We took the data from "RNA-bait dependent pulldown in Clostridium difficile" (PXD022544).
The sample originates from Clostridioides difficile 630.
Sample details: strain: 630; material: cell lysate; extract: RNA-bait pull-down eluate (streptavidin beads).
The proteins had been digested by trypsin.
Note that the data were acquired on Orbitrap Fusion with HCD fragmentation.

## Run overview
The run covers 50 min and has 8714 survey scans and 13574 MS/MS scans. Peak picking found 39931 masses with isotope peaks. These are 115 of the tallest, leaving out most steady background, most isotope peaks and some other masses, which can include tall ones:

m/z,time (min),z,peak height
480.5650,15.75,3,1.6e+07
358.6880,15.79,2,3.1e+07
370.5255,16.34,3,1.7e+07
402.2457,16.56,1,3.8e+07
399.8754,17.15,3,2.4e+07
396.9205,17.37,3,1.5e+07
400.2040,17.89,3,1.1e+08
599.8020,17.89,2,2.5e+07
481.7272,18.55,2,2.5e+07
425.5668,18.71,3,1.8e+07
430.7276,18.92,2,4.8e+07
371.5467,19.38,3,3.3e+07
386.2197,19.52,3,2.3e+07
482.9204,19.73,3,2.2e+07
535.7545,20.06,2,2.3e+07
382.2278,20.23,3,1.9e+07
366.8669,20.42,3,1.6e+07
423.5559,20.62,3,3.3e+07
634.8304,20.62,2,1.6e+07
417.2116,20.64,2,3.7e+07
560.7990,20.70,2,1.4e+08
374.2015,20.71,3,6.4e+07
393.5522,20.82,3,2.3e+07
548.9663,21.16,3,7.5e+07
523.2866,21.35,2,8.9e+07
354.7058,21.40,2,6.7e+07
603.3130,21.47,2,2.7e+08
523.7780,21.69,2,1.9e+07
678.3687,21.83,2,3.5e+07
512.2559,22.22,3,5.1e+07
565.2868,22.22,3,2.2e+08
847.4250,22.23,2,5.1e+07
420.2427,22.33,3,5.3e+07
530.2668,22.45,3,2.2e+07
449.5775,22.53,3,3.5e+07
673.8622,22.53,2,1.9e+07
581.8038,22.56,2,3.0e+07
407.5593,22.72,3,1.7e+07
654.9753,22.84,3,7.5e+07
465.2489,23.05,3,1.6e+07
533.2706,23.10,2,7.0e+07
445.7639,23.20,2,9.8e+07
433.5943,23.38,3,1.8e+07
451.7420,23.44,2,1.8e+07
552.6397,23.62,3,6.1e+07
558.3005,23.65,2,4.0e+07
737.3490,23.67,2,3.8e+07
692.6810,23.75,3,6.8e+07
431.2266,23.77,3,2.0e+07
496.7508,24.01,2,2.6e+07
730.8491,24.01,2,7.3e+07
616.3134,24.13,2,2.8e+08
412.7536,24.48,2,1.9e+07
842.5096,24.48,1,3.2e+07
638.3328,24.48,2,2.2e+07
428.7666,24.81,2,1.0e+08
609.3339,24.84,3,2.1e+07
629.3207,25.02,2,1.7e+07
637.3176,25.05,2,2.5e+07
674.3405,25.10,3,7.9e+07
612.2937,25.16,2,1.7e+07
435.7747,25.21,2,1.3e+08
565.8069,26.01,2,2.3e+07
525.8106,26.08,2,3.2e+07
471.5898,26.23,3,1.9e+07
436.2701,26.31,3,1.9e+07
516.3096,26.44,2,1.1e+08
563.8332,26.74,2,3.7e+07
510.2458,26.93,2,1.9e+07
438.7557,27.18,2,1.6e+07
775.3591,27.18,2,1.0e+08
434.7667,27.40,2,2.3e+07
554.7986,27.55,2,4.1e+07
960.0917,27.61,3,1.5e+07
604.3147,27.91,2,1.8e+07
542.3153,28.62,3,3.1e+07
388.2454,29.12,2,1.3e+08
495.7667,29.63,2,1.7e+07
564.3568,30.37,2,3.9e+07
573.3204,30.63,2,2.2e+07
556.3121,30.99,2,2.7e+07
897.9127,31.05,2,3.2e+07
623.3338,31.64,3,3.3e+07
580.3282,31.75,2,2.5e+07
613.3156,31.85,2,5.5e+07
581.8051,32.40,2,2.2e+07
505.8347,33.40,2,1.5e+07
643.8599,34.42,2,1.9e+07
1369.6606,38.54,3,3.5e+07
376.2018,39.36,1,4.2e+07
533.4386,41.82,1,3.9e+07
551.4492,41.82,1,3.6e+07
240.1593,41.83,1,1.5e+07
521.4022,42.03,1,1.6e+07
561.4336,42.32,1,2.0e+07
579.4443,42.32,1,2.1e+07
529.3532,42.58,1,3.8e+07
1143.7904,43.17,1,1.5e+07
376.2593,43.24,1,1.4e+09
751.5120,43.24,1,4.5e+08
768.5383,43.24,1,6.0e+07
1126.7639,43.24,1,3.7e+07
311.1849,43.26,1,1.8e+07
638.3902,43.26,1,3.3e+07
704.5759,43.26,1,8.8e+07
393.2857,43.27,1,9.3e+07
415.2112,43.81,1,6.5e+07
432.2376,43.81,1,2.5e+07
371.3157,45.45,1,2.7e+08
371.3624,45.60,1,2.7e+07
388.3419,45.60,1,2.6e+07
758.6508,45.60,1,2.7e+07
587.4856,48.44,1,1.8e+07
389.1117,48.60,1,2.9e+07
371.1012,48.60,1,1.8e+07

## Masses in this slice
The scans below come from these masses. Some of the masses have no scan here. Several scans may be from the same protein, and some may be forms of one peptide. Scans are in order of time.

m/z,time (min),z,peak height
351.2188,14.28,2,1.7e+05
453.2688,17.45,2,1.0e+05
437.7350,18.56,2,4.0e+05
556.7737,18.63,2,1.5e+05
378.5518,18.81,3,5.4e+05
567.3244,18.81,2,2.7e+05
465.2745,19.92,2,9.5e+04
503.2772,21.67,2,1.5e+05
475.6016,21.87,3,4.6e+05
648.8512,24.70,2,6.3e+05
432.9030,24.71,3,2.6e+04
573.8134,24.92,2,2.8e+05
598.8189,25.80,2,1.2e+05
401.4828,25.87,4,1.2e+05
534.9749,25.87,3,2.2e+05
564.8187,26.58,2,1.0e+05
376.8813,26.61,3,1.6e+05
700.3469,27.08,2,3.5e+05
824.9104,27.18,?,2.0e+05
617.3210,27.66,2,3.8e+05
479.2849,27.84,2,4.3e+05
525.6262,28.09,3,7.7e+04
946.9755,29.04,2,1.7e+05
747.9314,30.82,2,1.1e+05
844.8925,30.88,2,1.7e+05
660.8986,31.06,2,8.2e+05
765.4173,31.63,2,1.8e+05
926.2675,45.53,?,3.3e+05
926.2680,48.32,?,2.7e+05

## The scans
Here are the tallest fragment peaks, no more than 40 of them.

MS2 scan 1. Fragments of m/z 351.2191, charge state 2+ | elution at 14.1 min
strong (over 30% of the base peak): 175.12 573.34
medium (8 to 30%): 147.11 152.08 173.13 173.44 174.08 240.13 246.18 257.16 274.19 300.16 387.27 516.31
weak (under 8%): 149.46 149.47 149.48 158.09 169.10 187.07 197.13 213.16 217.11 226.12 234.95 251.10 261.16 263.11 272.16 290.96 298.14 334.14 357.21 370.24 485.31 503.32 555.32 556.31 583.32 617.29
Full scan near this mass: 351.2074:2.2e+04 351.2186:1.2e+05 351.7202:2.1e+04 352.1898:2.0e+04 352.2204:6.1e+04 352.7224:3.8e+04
Peak assignments:
147.11	y1 +K
261.16	y2 +N
516.31	y5 +AAI
257.16	b3 +GKA
555.32	b6 +AIN
357.21	y3-NH3
169.10	b2-NH3
240.13	b3-NH3
Leading candidate: GKAAINK, low, 40%
Protein: 50S ribosome-binding GTPase (KRQ00_003377, A0A9P3U1K9), if the peptide is right

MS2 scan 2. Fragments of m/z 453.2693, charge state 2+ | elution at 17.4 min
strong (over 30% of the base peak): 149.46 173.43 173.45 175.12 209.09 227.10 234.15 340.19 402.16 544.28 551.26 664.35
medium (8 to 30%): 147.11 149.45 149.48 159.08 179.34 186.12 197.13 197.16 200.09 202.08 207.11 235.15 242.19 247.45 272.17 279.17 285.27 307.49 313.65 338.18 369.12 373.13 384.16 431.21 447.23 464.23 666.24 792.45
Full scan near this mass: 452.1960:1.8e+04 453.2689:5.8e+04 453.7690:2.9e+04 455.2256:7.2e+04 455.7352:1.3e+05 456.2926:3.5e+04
Peak assignments:
147.11	y1 +K
234.15	y2 +S
464.23	y4 +TE
551.26	y5 +S
664.35	y6 +I
792.45	y7 +K
242.19	b2 +IK
431.21	internal-ISTE
Leading candidate: IKISTESK, high, 99%
Protein: ABC-type transport system,nitrate/sulfonate/taurine extracellular solute-binding protein (CD630_09990, Q18AJ9)

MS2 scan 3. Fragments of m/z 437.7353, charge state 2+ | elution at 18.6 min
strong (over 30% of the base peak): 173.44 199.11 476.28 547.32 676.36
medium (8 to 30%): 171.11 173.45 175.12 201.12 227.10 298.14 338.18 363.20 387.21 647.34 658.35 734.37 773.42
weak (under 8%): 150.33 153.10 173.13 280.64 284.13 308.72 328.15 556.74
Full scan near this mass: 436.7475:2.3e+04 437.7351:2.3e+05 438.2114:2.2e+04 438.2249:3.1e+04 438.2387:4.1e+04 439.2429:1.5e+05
Peak assignments:
175.12	y1 +R
363.20	y3 +ST
476.28	y4 +I
547.32	y5 +A
676.36	y6 +E
773.42	y7 +P
387.21	y7(2+)
199.11	b2 +TP
328.15	b3 +E
658.35	y6-H2O
171.11	a2
173.13	internal-IS-CO
201.12	internal-IS
227.10	internal-PE
298.14	internal-PEA
Leading candidate: TPEAISTR, high, 99%
Protein: ABC-type transport system,nitrate/sulfonate/taurine extracellular solute-binding protein (CD630_09990, Q18AJ9)

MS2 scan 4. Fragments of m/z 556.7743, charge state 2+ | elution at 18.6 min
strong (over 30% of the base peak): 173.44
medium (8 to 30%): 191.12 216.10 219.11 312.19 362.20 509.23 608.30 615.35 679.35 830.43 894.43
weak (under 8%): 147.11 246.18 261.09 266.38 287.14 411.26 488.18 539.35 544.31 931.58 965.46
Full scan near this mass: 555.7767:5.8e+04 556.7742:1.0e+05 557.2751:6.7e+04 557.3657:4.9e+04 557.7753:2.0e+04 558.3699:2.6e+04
Peak assignments:
147.11	y1 +K
362.20	y4 +GSA
509.23	y5 +M(ox)
608.30	y6 +V
679.35	y7 +A
894.43	y9 +SQ
965.46	y10 +A
219.11	b2 +FA
615.35	y7-CH4SO
830.43	y9-CH4SO
191.12	a2
216.10	internal-GSA
Leading candidate: FASQAVM(ox)GSAK, high, 99%
Protein: Pyrroline-5-carboxylate reductase (proC, Q18C14)

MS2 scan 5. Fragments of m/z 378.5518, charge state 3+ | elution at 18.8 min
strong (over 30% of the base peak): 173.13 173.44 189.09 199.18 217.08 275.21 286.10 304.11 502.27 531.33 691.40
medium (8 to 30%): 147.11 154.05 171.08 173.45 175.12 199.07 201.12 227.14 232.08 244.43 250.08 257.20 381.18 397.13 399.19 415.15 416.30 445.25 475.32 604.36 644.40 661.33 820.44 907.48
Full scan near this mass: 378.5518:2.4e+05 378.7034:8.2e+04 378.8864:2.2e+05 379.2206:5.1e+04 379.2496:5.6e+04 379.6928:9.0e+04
Peak assignments:
147.11	y1 +K
275.21	y2 +K
475.32	y4 +SI
604.36	y5 +E
691.40	y6 +S
820.44	y7 +E
907.48	y8 +S
257.20	y2-H2O
199.18	a2
286.10	internal-SES-H2O
304.11	internal-SES
Leading candidate: ILSESESIKK, high, 99%
Protein: Conjugative transposon protein Tn1549-like, CTn2-Orf17 (CD630_04220, Q188L3)

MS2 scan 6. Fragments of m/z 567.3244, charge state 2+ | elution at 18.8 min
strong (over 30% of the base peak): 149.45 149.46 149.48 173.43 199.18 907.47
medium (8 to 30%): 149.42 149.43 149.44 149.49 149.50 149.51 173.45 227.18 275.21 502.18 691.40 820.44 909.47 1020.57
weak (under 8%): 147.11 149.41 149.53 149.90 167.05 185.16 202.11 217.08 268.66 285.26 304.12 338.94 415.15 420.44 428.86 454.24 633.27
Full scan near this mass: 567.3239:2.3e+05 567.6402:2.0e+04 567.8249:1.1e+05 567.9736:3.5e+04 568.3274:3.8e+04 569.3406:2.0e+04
The same neutral mass as scan 5, at another charge and at about the same time. The peaks in common include scan 5's y1, y2, y6, y7 and y8.
Peak assignments:
147.11	y1 +K
275.21	y2 +K
691.40	y6
820.44	y7 +E
907.47	y8 +S
454.24	y8(2+)
1020.57	y9 +L
227.18	b2 +IL
199.18	a2
217.08	internal-SE
304.12	internal-SES
Leading candidate: ILSESESIKK, high, 99%
Protein: Conjugative transposon protein Tn1549-like, CTn2-Orf17 (CD630_04220, Q188L3)

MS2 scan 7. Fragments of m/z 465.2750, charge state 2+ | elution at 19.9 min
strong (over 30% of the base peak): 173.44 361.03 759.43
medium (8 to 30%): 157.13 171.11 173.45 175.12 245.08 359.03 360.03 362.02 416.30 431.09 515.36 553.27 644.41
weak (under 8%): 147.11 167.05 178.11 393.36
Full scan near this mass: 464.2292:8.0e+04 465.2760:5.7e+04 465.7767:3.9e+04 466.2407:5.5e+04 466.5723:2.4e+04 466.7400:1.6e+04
Peak assignments:
175.12	y1 +R
416.30	y3 +LK
515.36	y4 +V
644.41	y5 +E
759.43	y6 +D
171.11	b2 +AV
Leading candidate: AVDEVLKR, fairly high, 95%
Protein: Alanine--tRNA ligase (CD630_21630, Q185V2)

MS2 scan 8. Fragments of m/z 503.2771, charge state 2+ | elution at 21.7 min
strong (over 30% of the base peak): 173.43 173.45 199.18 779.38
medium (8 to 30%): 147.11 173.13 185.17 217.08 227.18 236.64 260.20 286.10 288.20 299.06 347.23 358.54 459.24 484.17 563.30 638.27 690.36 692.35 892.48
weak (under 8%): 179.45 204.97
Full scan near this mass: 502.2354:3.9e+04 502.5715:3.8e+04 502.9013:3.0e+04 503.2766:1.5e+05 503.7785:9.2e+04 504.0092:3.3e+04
Against scan 5, this peptide measures about 128.09 Da lighter. Shared peaks include scan 5's y1. Moved by the same mass: scan 5's y4 to 347.23 (y3 here), y6 to 563.30 (y5 here), y7 to 692.35 (y6 here), y8 to 779.38 (y7 here).
Peak assignments:
147.11	y1 +K
260.20	y2 +I
347.23	y3 +S
563.30	y5 +SE
692.35	y6 +E
779.38	y7 +S
892.48	y8 +L
227.18	b2 +IL
459.24	y4-NH3
199.18	a2
217.08	internal-SE
Leading candidate: ILSESESIK, high, 99%
Protein: Conjugative transposon protein Tn1549-like, CTn2-Orf17 (CD630_04220, Q188L3)

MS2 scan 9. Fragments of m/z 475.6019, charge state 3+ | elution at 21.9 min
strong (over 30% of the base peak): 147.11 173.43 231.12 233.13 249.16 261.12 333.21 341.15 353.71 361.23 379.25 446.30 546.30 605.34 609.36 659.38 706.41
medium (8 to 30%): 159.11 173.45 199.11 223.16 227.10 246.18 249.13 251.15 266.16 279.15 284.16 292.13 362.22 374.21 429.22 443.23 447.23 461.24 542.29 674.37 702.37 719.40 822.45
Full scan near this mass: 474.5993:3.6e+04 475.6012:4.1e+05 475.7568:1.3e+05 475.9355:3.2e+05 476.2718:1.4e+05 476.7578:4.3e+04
Peak assignments:
147.11	y1 +K
246.18	y2 +V
333.21	y3 +S
446.30	y4 +I
609.36	y5 +Y
706.41	y6 +P
353.71	y6(2+)
266.16	b2 +KH
379.25	b3 +I
605.34	b5 +PE
249.13	b2-NH3
361.23	b3-H2O
362.22	b3-NH3
199.11	internal-PE-CO
223.16	internal-HI-CO
227.10	internal-PE
233.13	internal-PY-CO
251.15	internal-HI
261.12	internal-PY
341.15	internal-PEN
374.21	internal-PYI
461.24	internal-PYIS
Leading candidate: KHIPENPYISVK, high, 99%
Protein: Flagella glycosylation methyltransferase domain protein (CD630_02430, Q18CY1)

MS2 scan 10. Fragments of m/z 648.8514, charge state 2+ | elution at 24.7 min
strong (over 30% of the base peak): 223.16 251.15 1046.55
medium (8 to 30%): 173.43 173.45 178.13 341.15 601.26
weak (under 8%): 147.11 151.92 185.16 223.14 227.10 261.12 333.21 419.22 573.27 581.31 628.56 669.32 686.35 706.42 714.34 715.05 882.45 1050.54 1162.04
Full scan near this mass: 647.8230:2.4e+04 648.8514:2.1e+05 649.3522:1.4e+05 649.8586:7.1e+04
Relative to scan 9, this peptide measures about 128.10 Da lighter. Shared peaks include that scan's y1, y3 and y6. Moved by the same mass: scan 9's b3 to 251.15 (b2 here).
Peak assignments:
147.11	y1 +K
333.21	y3 +SV
706.42	y6 +PYI
1046.55	y9 +PEN
251.15	b2 +HI
573.27	b5-H2O
223.16	a2
227.10	internal-PE
261.12	internal-PY
341.15	internal-PEN
601.26	internal-PENPY
714.34	internal-PENPYI
Leading candidate: HIPENPYISVK, fairly high, 90%
Protein: Flagella glycosylation methyltransferase domain protein (CD630_02430, Q18CY1)

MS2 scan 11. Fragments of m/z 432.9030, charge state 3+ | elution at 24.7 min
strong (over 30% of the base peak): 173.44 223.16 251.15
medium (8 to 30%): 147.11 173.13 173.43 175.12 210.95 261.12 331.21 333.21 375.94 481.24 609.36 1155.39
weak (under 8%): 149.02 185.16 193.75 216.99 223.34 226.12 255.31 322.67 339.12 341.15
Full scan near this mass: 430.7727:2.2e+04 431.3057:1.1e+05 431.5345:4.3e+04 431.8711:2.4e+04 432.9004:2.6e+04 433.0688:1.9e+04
Same neutral mass as scan 10, in a different charge state and at about the same time. The peaks in common include that scan's b2, y1 and y3.
Peak assignments:
147.11	y1 +K
333.21	y3 +SV
609.36	y5 +YI
251.15	b2 +HI
223.16	a2
341.15	internal-PEN
Leading candidate: HIPENPYISVK, fairly high, 90%
Protein: Flagella glycosylation methyltransferase domain protein (CD630_02430, Q18CY1)

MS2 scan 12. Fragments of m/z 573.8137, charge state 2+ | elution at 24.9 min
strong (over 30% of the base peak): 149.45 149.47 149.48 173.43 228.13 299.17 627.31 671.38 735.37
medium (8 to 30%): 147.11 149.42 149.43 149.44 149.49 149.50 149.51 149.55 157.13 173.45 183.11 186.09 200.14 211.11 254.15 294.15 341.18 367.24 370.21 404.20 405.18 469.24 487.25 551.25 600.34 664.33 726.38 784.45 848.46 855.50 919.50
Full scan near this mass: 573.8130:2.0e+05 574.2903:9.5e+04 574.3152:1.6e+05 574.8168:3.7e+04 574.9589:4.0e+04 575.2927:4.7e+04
Peak assignments:
147.11	y1 +K
294.15	y2 +M(ox)
551.25	y4 +EQ
664.33	y5 +I
735.37	y6 +A
848.46	y7 +I
919.50	y8 +A
228.13	b2 +LN
299.17	b3 +A
404.20	y3-H2O
405.18	y3-NH3
487.25	y4-CH4SO
600.34	y5-CH4SO
671.38	y6-CH4SO
855.50	y8-CH4SO
211.11	b2-NH3
200.14	a2
370.21	internal-NAIA
Leading candidate: LNAIAIEQM(ox)K, high, 99%
Protein: Conjugative transposon protein Tn1549-like, CTn2-Orf17 (CD630_04220, Q188L3)

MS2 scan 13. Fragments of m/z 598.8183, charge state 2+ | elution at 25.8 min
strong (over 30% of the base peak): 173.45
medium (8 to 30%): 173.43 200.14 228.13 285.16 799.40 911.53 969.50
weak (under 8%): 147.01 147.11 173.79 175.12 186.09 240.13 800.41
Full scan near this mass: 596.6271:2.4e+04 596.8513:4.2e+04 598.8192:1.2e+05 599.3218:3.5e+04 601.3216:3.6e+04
Peak assignments:
175.12	y1 +R
799.40	y7
969.50	y9 +GI
228.13	b2 +NL
285.16	b3 +G
200.14	a2
Leading candidate: NLGISYSTVSR, fairly high, 85%
Protein: Transcriptional regulator, LacI family (CD630_07760, Q189W9)

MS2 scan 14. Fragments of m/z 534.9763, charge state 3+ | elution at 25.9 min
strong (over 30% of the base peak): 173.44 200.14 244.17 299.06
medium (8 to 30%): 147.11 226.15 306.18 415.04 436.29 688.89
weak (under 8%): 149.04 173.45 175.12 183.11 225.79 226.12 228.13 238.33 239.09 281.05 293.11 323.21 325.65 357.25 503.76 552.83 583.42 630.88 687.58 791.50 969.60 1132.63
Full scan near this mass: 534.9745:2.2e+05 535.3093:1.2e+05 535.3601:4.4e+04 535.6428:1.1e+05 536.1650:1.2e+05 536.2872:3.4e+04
Peak assignments:
147.11	y1 +K
244.17	y2 +P
357.25	y3 +I
583.42	y5 +II
969.60	y8 +EKE
630.88	y10(2+) +KY
228.13	b2 +NL
226.15	y2-H2O
200.14	a2
Leading candidate: NLDKYEKEIIIPK, high, 99%
Protein: Flagella glycosylation methyltransferase domain protein (CD630_02430, Q18CY1)

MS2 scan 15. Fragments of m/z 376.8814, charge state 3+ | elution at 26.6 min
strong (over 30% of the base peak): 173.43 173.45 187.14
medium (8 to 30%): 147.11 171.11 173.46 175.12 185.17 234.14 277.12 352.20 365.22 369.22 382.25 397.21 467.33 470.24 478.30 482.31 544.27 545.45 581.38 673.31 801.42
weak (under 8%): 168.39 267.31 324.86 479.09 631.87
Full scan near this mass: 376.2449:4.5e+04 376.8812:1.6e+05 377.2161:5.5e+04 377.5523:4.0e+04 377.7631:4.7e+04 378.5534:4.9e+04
Peak assignments:
147.11	y1 +K
234.14	y2 +S
397.21	y3 +Y
544.27	y4 +F
673.31	y5 +E
801.42	y6 +K
187.14	a2
Leading candidate: LTLKEFYSK, high, 98%
Protein: Flagella glycosylation methyltransferase domain protein (CD630_02430, Q18CY1)

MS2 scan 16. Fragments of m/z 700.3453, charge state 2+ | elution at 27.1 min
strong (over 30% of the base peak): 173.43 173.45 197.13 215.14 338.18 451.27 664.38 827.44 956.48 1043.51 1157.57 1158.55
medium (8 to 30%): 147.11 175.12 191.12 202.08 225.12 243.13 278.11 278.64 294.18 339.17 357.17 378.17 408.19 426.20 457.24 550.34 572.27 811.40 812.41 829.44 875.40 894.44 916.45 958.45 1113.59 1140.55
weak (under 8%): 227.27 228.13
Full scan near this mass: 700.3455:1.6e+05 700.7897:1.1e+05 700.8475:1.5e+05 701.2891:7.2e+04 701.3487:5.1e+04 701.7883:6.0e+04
Peak assignments:
175.12	y1 +R
338.18	y2 +Y
451.27	y3 +I
550.34	y4 +V
664.38	y5 +N
827.44	y6 +Y
956.48	y7 +E
1043.51	y8 +S
1157.57	y9 +N
243.13	b2 +EL
357.17	b3 +N
1140.55	y9-NH3
225.12	b2-H2O
339.17	b3-H2O
426.20	b4-H2O
215.14	a2
202.08	internal-NS
228.13	internal-LN
278.11	internal-YN
Leading candidate: ELNSEYNVIYR, high, 99%
Protein: Flagella glycosylation methyltransferase domain protein (CD630_02430, Q18CY1)

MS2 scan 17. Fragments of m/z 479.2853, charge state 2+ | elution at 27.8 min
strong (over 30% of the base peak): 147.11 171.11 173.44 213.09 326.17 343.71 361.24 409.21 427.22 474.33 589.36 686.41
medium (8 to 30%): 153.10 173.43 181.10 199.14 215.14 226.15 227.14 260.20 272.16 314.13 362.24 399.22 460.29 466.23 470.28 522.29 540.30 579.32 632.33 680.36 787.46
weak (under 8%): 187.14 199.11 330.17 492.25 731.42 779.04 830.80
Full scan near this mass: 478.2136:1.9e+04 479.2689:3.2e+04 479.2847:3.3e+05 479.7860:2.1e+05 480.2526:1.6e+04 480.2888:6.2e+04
Peak assignments:
147.11	y1 +K
260.20	y2 +I
361.24	y3 +T
474.33	y4 +I
589.36	y5 +D
686.41	y6 +P
343.71	y6(2+)
787.46	y7 +T
171.11	b2 +GL
272.16	b3 +T
153.10	b2-H2O
466.23	b5-H2O
579.32	b6-H2O
680.36	b7-H2O
470.28	precursor-H2O(2+)
181.10	internal-TP-H2O
187.14	internal-LT-CO
199.11	internal-TP
213.09	internal-PD
215.14	internal-LT
314.13	internal-TPD
326.17	internal-PDI
427.22	internal-LTPD
Leading candidate: GLTPDITIK, high, 99%
Protein: ABC-type transport system,nitrate/sulfonate/taurine extracellular solute-binding protein (CD630_09990, Q18AJ9)

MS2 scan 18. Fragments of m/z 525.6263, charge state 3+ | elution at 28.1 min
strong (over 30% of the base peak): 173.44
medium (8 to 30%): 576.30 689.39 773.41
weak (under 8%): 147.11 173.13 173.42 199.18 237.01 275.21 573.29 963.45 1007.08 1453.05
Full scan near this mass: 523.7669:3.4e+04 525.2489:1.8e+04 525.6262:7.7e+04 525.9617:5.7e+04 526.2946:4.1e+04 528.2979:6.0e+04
Peak assignments:
147.11	y1 +K
275.21	y2 +K
576.30	y5 +GED
689.39	y6 +I
773.41	b7
173.13	a2
Leading candidate: SIKDIESIIGEDKK, fairly high, 90%
Protein: Pyrroline-5-carboxylate reductase (proC, Q18C14)

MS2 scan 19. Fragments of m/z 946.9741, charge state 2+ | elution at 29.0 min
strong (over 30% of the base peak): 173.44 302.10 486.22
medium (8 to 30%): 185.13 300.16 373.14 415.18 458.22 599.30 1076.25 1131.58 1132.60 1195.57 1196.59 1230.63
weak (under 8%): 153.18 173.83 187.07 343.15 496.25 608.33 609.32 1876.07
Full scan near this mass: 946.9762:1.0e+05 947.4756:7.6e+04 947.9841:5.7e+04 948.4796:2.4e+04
Peak assignments:
608.33	y5
1195.57	y11
187.07	b2 +DA
302.10	b3 +D
415.18	b4 +I
486.22	b5 +A
599.30	b6 +I
1131.58	y11-CH4SO
458.22	a5
185.13	internal-IA
300.16	internal-ADI
Leading candidate: DADIAIVPSNM(ox)AAIAYNK, fairly high, 90%
Protein: ABC-type transport system,nitrate/sulfonate/taurine extracellular solute-binding protein (CD630_09990, Q18AJ9)

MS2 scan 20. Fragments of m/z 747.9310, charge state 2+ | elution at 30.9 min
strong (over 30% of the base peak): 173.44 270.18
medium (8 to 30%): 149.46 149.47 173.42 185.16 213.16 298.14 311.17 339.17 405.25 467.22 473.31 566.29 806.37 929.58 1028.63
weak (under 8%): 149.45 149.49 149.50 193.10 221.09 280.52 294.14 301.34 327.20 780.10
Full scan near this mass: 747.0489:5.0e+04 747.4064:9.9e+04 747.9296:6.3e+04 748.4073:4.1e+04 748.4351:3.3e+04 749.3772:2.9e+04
Peak assignments:
473.31	y4
1028.63	y9
339.17	b3 +(pyro)-QNI
467.22	b4 +Q
566.29	b5 +V
311.17	a3
327.20	internal-PTK
Leading candidate: (pyro)-QNIQVETLLPTKK, fairly high, 90%
Protein: Alanine--tRNA ligase (CD630_21630, Q185V2)

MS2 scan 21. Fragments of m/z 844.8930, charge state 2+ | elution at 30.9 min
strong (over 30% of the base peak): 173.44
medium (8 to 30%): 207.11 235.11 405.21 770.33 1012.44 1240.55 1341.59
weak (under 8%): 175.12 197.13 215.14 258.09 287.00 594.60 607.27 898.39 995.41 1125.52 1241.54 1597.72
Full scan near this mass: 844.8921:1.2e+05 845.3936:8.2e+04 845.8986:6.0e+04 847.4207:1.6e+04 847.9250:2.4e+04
Peak assignments:
175.12	y1 +R
405.21	y3 +TE
607.27	y5 +SD
770.33	y6 +Y
898.39	y7 +Q
1012.44	y8 +N
1125.52	y9 +I
1240.55	y10 +D
1341.59	y11 +T
235.11	b2 +SF
995.41	y8-NH3
207.11	a2
197.13	internal-LT-H2O
215.14	internal-LT
Leading candidate: SFLTDINQYSDTER, high, 99%
Protein: Flagella glycosylation methyltransferase domain protein (CD630_02430, Q18CY1)

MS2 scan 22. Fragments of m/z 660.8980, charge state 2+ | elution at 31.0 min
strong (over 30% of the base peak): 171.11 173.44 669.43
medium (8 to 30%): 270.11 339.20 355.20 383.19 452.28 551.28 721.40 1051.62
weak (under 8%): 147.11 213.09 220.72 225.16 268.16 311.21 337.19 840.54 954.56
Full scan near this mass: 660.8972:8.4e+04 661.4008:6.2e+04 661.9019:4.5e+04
Peak assignments:
147.11	y1 +K
669.43	y7
954.56	y10 +DGL
1051.62	y11 +P
171.11	b2 +VA
268.16	internal-AVP
270.11	internal-PDG
339.20	internal-GLPA
383.19	internal-AVPD
551.28	internal-PDGLPA
Leading candidate: VAVPDGLPAVAIAK, fairly high, 90%
Protein: ABC-type transport system,nitrate/sulfonate/taurine extracellular solute-binding protein (CD630_09990, Q18AJ9)

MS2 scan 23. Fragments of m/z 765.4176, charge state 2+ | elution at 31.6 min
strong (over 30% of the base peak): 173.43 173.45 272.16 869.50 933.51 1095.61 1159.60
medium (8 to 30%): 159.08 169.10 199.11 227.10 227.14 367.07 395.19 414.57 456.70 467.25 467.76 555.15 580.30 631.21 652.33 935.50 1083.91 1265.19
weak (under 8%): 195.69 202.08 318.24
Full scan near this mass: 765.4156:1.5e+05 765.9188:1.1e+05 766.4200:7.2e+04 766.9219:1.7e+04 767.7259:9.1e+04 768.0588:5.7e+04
Peak assignments:
652.33	y6
933.51	y9 +PAL
467.25	y9(2+)
1159.60	y11 +PE
580.30	y11(2+)
159.08	b2 +TG
272.16	b3 +I
869.50	y9-CH4SO
1095.61	y11-CH4SO
395.19	internal-PEPA
Leading candidate: TGIVPEPALSALM(ox)SK, fairly high, 90%
Protein: ABC-type transport system,nitrate/sulfonate/taurine extracellular solute-binding protein (CD630_09990, Q18AJ9)

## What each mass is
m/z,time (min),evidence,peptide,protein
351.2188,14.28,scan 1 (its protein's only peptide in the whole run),GKAAINK (only a guess),"50S ribosome-binding GTPase (A0A9P3U1K9), if the peptide is right (rests on one peptide)"
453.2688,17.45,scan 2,IKISTESK,"ABC-type transport system,nitrate/sulfonate/taurine extracellular solute-binding protein (Q18AJ9)"
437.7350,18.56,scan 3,TPEAISTR,"ABC-type transport system,nitrate/sulfonate/taurine extracellular solute-binding protein (Q18AJ9)"
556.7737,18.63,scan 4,FASQAVM(ox)GSAK,proC
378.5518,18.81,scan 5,ILSESESIKK,"Conjugative transposon protein Tn1549-like, CTn2-Orf17 (Q188L3)"
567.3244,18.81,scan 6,ILSESESIKK,"Conjugative transposon protein Tn1549-like, CTn2-Orf17 (Q188L3)"
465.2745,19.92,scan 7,AVDEVLKR,Alanine--tRNA ligase (Q185V2)
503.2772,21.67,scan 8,ILSESESIK,"Conjugative transposon protein Tn1549-like, CTn2-Orf17 (Q188L3)"
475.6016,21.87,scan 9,KHIPENPYISVK,Flagella glycosylation methyltransferase domain protein (Q18CY1)
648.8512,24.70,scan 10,HIPENPYISVK,Flagella glycosylation methyltransferase domain protein (Q18CY1)
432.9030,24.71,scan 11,HIPENPYISVK,Flagella glycosylation methyltransferase domain protein (Q18CY1)
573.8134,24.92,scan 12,LNAIAIEQM(ox)K,"Conjugative transposon protein Tn1549-like, CTn2-Orf17 (Q188L3)"
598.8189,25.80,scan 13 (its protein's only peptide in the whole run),NLGISYSTVSR,"Transcriptional regulator, LacI family (Q189W9) (rests on one peptide)"
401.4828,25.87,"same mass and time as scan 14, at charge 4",NLDKYEKEIIIPK,Flagella glycosylation methyltransferase domain protein (Q18CY1)
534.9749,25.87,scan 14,NLDKYEKEIIIPK,Flagella glycosylation methyltransferase domain protein (Q18CY1)
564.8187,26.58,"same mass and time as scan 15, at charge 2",LTLKEFYSK,Flagella glycosylation methyltransferase domain protein (Q18CY1)
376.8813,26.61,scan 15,LTLKEFYSK,Flagella glycosylation methyltransferase domain protein (Q18CY1)
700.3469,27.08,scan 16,ELNSEYNVIYR,Flagella glycosylation methyltransferase domain protein (Q18CY1)
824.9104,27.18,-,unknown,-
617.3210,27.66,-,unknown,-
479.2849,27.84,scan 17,GLTPDITIK,"ABC-type transport system,nitrate/sulfonate/taurine extracellular solute-binding protein (Q18AJ9)"
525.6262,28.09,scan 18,SIKDIESIIGEDKK,proC
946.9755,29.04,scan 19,DADIAIVPSNM(ox)AAIAYNK,"ABC-type transport system,nitrate/sulfonate/taurine extracellular solute-binding protein (Q18AJ9)"
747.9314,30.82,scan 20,(pyro)-QNIQVETLLPTKK,Alanine--tRNA ligase (Q185V2)
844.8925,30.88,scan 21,SFLTDINQYSDTER,Flagella glycosylation methyltransferase domain protein (Q18CY1)
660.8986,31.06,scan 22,VAVPDGLPAVAIAK,"ABC-type transport system,nitrate/sulfonate/taurine extracellular solute-binding protein (Q18AJ9)"
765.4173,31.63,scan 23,TGIVPEPALSALM(ox)SK,"ABC-type transport system,nitrate/sulfonate/taurine extracellular solute-binding protein (Q18AJ9)"
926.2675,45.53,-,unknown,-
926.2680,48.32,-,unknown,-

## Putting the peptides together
- Scans 2, 3, 17, 19, 22 and 23: 6 peptides of ABC-type transport system,nitrate/sulfonate/taurine extracellular solute-binding protein (CD630_09990, Q18AJ9). These scans cover residues 41-54, 75-82, 87-104, 144-152, 187-201 and 272-279 of its 331 residues.
- Scans 4 and 18: 2 peptides of Pyrroline-5-carboxylate reductase (proC, Q18C14). These scans cover residues 100-113 and 202-212 of its 267 residues.
- Scans 5, 6, 8 and 12: 3 peptides of Conjugative transposon protein Tn1549-like, CTn2-Orf17 (CD630_04220, Q188L3). These scans cover residues 246-265 of its 267 residues.
- Scans 7 and 20: 2 peptides of Alanine--tRNA ligase (CD630_21630, Q185V2). These scans cover residues 150-162 and 229-236 of its 399 residues.
- Scans 9, 10, 11, 14, 15, 16 and 21: 6 peptides of Flagella glycosylation methyltransferase domain protein (CD630_02430, Q18CY1). These scans cover residues 29-40, 51-63, 183-202 and 226-239 of its 246 residues.